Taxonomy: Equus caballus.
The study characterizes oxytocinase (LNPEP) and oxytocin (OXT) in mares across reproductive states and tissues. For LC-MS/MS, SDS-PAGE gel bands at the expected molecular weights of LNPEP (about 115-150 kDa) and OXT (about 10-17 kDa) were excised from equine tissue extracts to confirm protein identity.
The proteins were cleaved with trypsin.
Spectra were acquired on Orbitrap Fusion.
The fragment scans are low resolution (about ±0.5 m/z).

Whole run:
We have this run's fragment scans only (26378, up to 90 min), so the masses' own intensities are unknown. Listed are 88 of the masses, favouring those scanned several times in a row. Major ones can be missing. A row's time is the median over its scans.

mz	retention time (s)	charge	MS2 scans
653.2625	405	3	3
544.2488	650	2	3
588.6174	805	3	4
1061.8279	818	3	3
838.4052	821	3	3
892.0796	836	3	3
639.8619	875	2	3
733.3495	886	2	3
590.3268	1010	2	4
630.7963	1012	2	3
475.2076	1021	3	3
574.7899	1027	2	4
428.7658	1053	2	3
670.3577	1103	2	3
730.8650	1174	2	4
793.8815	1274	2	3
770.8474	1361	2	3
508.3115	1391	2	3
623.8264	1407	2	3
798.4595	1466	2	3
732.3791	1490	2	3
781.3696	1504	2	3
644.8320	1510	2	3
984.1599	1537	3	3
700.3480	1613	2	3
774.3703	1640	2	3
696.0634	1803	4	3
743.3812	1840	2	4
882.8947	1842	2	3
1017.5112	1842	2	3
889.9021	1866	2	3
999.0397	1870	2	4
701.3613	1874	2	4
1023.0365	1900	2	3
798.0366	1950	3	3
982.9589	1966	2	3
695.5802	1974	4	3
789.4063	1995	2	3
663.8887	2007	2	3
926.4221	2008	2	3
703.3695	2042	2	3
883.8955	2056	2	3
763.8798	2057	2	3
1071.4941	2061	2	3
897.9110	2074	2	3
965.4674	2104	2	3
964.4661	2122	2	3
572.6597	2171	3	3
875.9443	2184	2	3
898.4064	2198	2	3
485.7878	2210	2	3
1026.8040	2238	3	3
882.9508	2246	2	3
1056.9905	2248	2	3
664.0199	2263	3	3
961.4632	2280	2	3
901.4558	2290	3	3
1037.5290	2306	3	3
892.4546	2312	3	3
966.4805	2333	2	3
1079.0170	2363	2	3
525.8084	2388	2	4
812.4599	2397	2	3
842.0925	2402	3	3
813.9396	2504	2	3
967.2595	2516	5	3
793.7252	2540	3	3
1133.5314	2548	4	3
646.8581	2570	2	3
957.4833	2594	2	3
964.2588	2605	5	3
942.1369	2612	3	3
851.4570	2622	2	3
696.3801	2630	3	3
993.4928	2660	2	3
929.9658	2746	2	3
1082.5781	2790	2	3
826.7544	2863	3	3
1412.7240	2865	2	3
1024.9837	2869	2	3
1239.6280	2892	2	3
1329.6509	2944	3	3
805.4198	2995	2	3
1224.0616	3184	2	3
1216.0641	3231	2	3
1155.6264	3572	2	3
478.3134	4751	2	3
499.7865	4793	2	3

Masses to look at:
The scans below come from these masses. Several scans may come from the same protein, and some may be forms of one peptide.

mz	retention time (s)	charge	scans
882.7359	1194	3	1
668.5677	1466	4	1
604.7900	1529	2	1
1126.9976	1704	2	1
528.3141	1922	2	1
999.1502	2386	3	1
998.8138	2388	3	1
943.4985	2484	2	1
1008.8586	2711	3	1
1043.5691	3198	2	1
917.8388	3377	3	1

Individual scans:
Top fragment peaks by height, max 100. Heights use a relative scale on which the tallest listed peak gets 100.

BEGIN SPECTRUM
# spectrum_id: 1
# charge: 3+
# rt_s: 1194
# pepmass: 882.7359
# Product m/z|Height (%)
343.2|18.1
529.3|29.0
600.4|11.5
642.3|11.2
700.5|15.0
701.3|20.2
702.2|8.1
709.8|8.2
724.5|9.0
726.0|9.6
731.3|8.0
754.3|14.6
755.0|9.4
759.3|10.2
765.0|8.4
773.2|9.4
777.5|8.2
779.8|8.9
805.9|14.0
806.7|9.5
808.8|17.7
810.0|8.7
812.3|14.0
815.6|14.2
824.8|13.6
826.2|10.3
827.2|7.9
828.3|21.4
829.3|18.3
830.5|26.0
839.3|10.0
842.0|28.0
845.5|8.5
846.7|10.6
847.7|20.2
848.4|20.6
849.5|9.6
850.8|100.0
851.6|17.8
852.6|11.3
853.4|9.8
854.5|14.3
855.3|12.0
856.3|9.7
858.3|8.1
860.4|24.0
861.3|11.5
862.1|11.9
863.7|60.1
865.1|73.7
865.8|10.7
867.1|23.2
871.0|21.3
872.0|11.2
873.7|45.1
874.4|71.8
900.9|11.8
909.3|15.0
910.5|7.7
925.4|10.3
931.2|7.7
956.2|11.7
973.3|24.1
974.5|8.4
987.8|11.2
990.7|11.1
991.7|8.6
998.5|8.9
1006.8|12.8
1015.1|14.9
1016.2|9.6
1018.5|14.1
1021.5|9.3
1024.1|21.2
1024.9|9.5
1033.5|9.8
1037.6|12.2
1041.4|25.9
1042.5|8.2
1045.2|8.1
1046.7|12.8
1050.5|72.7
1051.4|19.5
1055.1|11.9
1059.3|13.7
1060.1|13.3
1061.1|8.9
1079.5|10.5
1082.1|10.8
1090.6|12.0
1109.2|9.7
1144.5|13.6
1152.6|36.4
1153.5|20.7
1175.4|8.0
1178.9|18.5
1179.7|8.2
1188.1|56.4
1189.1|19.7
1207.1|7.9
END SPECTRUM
Proposed sequence: [Gln->pyro-Glu]-QTPPRPAEETGPQEEEGETAGEAPR, confident, 99%
Marked peaks:
y3 343.2
y5 529.3
y6 600.4
y7 701.3
y8 830.5
b7 731.3
b8 860.4
b10 1090.6
b19++ 1024.1
b22++ 1152.6
b23++ 1188.1
b6-H2O 642.3
b20-H2O++ 1050.5
y7 iso1 702.2
b8 iso1 861.3

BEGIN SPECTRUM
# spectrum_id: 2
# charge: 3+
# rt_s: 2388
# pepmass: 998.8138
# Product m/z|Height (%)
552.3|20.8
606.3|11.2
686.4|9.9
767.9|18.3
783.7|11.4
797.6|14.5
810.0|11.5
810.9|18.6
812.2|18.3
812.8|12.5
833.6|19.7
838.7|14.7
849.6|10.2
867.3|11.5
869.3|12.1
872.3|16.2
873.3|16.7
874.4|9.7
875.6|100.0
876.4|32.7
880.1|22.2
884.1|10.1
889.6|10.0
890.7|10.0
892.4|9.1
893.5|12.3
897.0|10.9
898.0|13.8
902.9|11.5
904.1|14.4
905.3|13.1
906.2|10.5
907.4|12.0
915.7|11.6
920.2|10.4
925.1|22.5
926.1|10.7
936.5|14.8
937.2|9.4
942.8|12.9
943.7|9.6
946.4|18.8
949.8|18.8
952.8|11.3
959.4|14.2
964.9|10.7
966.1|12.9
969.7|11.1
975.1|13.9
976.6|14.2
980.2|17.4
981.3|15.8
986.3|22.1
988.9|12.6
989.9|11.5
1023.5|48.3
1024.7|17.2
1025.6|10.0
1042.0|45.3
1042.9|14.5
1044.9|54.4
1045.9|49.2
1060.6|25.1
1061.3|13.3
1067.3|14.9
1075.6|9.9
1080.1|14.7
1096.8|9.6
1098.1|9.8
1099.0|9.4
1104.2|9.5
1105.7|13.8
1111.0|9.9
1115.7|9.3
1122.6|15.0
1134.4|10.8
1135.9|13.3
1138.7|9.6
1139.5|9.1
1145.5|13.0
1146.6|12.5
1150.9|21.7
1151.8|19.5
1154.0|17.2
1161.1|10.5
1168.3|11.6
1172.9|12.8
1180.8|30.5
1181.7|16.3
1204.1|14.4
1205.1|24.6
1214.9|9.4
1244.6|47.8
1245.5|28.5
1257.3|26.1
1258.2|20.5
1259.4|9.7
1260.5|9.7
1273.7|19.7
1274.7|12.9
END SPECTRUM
Proposed sequence: KEELGELFAQVPSQGEEVGDM[Oxidation]DLSIEK as its M+1 isotope, probable, 90%
Marked peaks:
y9 1023.5
y10 1122.6
y16++ 875.6
y17++ 925.1
y20++ 1098.1
b8 946.4
b11 1244.6
b17++ 936.5
b6 or y6-H2O 686.4
b10 or b21++ 1145.5
b11 iso1 1245.5

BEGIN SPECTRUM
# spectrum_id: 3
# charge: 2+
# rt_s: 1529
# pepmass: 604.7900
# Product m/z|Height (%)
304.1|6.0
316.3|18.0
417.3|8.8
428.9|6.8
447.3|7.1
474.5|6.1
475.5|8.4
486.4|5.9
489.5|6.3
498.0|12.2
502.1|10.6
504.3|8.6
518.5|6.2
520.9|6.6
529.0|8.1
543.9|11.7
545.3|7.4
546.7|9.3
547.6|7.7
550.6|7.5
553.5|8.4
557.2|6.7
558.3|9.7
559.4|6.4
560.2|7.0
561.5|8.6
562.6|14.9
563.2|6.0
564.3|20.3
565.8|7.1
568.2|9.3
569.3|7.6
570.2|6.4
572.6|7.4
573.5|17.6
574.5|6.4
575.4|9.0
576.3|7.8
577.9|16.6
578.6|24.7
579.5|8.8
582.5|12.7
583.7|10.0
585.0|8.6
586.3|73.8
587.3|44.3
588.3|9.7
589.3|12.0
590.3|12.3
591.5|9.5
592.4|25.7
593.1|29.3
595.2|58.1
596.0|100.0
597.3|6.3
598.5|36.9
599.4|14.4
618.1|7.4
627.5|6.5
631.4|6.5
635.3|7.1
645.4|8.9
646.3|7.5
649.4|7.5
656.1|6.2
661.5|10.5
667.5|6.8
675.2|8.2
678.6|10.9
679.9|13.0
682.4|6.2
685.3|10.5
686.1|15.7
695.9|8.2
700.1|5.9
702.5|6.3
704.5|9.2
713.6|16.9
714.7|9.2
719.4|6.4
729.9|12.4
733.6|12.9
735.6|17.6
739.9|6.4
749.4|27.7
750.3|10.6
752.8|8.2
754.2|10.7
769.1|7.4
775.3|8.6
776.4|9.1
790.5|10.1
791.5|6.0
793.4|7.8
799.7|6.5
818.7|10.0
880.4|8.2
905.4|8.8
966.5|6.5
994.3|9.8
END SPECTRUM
Proposed sequence: VDNMNAFIER, confident, 99%
Marked peaks:
y2 304.1
y3 417.3
y4 564.3
y5 635.3
y6 749.4
y7 880.4
y8 994.3
y8++ 498.0
b6 645.4
b8 905.4
b5-NH3 557.2
b7-NH3 775.3
prec-H2O++ 596.0
y6 iso1 750.3

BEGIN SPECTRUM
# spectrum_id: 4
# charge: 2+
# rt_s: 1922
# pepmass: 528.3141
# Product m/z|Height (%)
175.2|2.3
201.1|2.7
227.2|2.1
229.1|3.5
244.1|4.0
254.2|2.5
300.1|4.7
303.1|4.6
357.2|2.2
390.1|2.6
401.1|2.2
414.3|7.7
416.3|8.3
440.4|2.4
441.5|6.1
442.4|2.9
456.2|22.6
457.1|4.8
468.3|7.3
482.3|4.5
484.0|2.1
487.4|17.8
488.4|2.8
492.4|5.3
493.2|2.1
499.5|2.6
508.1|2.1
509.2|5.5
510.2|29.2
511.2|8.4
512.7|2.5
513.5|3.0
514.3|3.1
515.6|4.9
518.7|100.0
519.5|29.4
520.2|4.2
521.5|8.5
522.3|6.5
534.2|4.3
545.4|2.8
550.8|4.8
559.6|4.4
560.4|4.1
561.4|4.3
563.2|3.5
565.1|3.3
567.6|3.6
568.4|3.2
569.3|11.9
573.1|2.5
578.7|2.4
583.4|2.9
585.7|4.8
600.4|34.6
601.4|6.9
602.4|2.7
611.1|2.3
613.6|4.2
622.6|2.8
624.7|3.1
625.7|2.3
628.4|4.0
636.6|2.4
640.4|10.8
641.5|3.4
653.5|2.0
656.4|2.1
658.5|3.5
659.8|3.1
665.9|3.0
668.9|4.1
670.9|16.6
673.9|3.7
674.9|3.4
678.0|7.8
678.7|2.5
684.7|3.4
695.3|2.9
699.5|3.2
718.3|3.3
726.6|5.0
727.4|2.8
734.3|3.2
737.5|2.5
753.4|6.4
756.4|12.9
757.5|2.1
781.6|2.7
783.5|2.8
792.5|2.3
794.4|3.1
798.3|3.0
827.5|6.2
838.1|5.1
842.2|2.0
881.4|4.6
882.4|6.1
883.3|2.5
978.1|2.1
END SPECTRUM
Proposed sequence: DLAGVIAIQR, likely, 65%; alternatively DLAGVLALQR, unlikely, 30%
Marked peaks, assuming the first:
y1 175.2
y2 303.1
y3 416.3
y4 487.4
y5 600.4
y6 699.5
y7 756.4
y8 827.5
b2 229.1
b3 300.1
b4 357.2
b5 456.2
b6 569.3
b7 640.4
b8 753.4
y5-NH3 583.4
a2 201.1
b5 iso1 457.1
y4 iso1 488.4
y5 iso1 601.4
b7 iso1 641.5
y7 iso1 757.5

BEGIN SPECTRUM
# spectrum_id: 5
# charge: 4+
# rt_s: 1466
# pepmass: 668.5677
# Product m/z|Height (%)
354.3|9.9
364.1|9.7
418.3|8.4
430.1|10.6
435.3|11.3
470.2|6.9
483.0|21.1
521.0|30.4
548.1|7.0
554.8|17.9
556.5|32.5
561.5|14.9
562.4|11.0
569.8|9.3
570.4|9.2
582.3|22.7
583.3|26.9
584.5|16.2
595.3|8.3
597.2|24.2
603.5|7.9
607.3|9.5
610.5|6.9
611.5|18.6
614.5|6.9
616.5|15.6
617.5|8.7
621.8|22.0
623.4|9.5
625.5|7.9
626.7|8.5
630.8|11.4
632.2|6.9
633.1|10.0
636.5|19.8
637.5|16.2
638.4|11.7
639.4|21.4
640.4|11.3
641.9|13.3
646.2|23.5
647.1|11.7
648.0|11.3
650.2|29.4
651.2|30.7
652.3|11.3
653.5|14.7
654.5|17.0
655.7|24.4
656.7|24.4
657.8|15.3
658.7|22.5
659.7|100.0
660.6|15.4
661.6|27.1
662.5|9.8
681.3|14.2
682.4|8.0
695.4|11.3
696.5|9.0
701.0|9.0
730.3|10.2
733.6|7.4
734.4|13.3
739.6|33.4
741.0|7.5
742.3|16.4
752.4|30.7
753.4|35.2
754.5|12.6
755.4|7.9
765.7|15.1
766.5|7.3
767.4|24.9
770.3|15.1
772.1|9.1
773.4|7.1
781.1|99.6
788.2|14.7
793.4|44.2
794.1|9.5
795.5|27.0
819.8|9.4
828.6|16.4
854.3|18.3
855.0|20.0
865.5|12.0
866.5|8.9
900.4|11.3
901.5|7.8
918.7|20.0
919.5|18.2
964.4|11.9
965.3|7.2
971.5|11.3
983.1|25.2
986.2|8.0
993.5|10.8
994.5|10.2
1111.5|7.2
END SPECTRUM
Proposed sequence: HLEQQAQEFPQEFRDSPDVTNR, probable, 90%
Marked peaks:
y13++ 781.1
y13+++ 521.0
y14++ 854.3
y16++ 983.1
b6++ 354.3
b7++ 418.3
b8 964.4
b9 1111.5
b9++ 556.5
b12++ 733.6
b16++ 986.2
b8 iso1 965.3

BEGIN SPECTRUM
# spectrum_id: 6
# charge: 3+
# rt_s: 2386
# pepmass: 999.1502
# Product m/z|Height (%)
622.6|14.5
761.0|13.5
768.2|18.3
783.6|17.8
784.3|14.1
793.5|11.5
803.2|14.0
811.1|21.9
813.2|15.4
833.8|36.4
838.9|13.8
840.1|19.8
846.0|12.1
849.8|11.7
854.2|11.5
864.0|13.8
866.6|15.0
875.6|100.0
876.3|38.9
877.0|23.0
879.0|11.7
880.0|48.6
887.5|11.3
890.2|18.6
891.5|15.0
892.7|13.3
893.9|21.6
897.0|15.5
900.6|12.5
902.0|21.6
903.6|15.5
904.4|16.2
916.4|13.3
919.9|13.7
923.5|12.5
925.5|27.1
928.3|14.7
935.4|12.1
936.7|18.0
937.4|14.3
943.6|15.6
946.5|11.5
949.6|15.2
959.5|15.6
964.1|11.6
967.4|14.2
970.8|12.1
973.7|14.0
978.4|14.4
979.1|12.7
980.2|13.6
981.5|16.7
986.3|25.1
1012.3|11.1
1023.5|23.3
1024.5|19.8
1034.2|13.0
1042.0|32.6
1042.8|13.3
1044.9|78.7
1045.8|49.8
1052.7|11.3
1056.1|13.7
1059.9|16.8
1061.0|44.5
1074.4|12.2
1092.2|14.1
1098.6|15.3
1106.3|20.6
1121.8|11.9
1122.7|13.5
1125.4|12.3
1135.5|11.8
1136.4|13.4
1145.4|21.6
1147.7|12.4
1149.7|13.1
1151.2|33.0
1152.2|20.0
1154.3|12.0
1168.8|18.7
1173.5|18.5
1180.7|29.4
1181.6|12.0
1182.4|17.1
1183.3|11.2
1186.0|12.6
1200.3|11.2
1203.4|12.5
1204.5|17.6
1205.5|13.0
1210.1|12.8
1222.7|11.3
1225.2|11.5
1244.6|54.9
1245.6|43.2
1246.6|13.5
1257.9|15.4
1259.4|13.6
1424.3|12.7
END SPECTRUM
Proposed sequence: KEELGELFAQVPSQGEEVGDM[Oxidation]DLSIEK as its M+2 isotope, possible, 60%
Marked peaks:
y9 1023.5
y10 1122.7
y16++ 875.6
b8 946.5
b11 1244.6
b17++ 936.7
b26++ or y26-H2O++ 1424.3
b11 iso1 1245.6

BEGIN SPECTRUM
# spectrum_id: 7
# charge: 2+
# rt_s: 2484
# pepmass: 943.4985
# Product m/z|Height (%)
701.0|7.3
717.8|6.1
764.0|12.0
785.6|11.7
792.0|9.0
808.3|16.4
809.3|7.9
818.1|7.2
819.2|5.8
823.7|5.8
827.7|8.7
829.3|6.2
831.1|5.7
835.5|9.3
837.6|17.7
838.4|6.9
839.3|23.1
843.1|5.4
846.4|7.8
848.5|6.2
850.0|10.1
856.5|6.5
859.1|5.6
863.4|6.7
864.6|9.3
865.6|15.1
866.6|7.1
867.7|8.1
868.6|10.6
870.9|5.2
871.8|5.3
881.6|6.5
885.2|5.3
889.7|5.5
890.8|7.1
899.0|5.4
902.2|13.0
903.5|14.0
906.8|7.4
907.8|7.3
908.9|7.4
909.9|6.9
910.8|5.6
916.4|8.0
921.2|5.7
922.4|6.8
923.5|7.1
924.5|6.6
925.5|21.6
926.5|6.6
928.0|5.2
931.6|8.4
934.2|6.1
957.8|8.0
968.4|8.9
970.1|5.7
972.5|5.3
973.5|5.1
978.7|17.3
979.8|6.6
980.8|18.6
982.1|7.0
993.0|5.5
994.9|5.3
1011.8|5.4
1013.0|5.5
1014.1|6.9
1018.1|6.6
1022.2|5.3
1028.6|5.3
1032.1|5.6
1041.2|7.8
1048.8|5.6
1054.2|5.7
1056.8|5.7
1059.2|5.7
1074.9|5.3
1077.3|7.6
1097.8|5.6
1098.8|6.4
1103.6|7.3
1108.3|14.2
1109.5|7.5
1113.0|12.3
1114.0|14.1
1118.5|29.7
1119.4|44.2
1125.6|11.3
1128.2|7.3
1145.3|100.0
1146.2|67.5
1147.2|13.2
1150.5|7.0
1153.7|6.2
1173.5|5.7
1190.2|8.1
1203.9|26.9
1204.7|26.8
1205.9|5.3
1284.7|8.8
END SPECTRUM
Proposed sequence: no reliable match

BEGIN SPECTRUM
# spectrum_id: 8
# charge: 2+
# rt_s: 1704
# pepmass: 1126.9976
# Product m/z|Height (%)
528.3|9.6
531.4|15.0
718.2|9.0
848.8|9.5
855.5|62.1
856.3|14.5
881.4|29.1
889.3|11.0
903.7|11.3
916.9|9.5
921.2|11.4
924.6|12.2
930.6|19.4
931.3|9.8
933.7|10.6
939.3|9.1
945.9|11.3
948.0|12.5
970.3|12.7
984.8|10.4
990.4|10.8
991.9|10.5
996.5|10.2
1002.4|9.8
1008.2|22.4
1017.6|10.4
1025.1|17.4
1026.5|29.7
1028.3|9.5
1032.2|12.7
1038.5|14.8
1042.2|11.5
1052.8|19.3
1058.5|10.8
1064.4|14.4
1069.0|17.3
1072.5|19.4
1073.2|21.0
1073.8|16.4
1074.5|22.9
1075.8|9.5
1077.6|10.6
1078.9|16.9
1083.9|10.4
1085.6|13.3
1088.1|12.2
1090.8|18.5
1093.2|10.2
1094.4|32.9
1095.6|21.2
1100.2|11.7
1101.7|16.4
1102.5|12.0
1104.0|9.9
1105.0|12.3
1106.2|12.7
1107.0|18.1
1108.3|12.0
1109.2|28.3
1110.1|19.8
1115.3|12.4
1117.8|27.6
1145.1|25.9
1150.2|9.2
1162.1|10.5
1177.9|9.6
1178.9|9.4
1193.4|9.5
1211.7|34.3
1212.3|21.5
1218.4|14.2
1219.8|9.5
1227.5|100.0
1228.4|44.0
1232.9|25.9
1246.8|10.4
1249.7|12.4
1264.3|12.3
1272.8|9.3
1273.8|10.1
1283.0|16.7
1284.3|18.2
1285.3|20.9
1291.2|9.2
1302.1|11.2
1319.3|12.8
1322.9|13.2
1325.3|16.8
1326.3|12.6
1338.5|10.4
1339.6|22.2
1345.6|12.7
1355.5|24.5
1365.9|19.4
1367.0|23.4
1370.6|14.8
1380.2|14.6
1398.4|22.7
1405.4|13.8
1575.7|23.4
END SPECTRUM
Proposed sequence: QFTEGN[Deamidated]GYQPC[Carbamidomethyl]DPQVIQDR, likely, 75%; alternatively Q[Deamidated]FTEGNGYQPC[Carbamidomethyl]DPQVIQDR, unlikely, 5%
Marked peaks, assuming the first:
y4 531.4
y7 855.5
y8 970.3
y10 1227.5
y11 1355.5
y13 1575.7
b9 1026.5
b12 1398.4
b7-NH3 718.2
b8-NH3 881.4
prec-H2O++ 1117.8
y7 iso1 856.3
y10 iso1 1228.4

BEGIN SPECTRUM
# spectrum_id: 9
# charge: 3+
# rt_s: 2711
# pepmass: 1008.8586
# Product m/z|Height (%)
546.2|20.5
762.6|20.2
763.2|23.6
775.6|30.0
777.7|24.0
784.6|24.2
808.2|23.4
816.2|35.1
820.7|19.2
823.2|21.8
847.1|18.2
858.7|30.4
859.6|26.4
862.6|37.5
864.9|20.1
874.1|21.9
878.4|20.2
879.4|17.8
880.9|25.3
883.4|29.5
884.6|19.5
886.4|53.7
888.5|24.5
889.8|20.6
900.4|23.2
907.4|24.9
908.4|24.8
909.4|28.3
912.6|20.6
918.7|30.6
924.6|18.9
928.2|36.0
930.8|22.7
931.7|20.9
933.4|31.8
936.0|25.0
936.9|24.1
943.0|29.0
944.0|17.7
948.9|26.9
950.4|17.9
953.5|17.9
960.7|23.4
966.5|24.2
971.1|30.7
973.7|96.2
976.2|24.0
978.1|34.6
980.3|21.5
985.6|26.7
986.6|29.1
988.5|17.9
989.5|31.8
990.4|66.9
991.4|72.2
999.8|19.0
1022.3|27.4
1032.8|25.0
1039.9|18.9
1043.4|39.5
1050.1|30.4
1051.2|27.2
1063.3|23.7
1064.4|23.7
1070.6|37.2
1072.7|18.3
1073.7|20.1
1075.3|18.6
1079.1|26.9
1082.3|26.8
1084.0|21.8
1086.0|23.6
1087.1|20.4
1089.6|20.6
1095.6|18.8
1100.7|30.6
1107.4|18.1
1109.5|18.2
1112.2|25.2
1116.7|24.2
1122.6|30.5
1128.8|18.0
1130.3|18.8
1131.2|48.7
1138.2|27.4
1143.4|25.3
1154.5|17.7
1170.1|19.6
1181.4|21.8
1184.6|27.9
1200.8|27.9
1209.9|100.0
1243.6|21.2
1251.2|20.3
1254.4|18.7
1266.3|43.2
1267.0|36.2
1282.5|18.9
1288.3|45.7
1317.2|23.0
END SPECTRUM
Proposed sequence: ELHLLGVQVQQFQDVATHLQTAYAGEK as its M+1 isotope, possible, 50%
Marked peaks:
y9 980.3
y15++ 816.2
y21++ 1181.4
y22++ 1209.9
y23++ 1266.3
b9 989.5
b19++ 1079.1
b7 or b20+++ 762.6

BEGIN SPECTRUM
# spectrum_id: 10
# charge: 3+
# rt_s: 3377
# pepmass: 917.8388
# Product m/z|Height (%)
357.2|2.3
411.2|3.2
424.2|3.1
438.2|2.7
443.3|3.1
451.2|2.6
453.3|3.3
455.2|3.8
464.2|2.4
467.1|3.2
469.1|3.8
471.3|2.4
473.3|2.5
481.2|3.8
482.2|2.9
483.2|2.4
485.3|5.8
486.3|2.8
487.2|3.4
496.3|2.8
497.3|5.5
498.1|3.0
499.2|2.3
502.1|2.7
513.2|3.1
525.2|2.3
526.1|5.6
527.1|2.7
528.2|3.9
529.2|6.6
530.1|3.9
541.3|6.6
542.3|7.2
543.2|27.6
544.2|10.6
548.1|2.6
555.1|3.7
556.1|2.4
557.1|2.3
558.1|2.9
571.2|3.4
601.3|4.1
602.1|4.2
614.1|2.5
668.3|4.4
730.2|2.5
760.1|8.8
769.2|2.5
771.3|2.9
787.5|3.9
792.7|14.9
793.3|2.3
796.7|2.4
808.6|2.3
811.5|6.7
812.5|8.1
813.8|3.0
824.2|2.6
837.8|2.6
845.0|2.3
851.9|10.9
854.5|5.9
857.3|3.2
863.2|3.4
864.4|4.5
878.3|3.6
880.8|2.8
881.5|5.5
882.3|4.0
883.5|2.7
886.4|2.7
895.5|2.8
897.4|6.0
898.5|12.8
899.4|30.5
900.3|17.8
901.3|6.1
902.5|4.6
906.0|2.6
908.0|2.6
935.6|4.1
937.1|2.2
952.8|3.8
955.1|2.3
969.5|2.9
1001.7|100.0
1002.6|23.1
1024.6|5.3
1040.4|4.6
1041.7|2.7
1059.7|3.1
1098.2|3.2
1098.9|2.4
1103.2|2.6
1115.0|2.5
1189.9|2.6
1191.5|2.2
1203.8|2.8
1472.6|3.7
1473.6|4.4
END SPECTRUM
Proposed sequence: EVAQDPEAVTEVFLTALRAPRPALR as its M+2 isotope, possible, 40%
Marked peaks:
b5 543.2
b10 1040.4
b17-H2O++ 898.5
a8 812.5
b5 iso1 544.2

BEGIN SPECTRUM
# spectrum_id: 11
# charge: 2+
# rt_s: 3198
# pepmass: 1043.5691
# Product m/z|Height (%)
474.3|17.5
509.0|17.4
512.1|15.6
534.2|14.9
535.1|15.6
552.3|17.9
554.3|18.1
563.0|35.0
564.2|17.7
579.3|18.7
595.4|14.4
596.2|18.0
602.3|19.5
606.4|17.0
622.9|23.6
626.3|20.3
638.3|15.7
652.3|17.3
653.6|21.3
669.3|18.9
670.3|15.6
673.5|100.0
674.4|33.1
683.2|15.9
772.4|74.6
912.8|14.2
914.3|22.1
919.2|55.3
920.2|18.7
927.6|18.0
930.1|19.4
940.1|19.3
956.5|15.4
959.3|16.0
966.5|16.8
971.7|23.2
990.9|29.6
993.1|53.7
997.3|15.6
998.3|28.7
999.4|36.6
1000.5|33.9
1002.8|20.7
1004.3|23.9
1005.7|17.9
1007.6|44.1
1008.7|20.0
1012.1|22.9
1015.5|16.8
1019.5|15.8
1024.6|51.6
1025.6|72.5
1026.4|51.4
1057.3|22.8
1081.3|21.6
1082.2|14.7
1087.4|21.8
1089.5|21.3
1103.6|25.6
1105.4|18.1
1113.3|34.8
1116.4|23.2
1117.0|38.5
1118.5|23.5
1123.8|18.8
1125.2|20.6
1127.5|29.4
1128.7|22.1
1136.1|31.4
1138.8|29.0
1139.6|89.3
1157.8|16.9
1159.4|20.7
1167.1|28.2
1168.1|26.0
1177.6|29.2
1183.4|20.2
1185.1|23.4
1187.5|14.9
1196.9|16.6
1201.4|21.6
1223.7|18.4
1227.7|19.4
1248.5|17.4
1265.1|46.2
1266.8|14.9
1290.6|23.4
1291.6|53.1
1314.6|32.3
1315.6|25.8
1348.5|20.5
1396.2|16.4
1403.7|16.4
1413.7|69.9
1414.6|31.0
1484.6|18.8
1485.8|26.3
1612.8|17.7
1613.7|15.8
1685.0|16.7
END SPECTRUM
Proposed sequence: LQALQELYQQVVAQADLR, confident, 99%
Marked peaks:
y4 474.3
y5 602.3
y6 673.5
y7 772.4
y9 999.4
y10 1127.5
y11 1290.6
y12 1403.7
b5 554.3
b6 683.2
b8 959.3
b9 1087.4
b11 1314.6
b12 1413.7
b13 1484.6
b14 1612.8
y6 iso1 674.4
b11 iso1 1315.6
b12 iso1 1414.6
b14 iso1 1613.7

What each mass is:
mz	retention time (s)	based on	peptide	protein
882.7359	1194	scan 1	[Gln->pyro-Glu]-QTPPRPAEETGPQEEEGETAGEAPR	SPTB
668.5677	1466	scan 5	HLEQQAQEFPQEFRDSPDVTNR	SPTB
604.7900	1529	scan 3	VDNMNAFIER	SPTB
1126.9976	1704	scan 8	QFTEGN[Deamidated]GYQPC[Carbamidomethyl]DPQVIQDR (uncertain)	SPTB, if the peptide is right
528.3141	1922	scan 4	DLAGVIAIQR (I or L uncertain)	SPTB
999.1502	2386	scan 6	KEELGELFAQVPSQGEEVGDM[Oxidation]DLSIEK as its M+2 isotope (uncertain)	SPTB, if the peptide is right
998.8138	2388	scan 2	KEELGELFAQVPSQGEEVGDM[Oxidation]DLSIEK as its M+1 isotope	SPTB
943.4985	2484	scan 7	unassigned	-
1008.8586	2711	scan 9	ELHLLGVQVQQFQDVATHLQTAYAGEK as its M+1 isotope (only a guess)	SPTB, if the peptide is right
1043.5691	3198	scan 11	LQALQELYQQVVAQADLR	SPTB
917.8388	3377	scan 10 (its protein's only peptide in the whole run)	EVAQDPEAVTEVFLTALRAPRPALR as its M+2 isotope (only a guess)	HSD17B1, if the peptide is right (rests on one peptide)

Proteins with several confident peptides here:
- Scans 1, 2, 3, 4, 5 and 11: 6 peptides of Spectrin beta chain (SPTB, A0A3Q2HTV6). These scans cover residues 801-840, 986-995, 1432-1458, 1747-1756 and 2080-2104 of its 2342 residues. Scans 6, 8 and 9 may belong here too.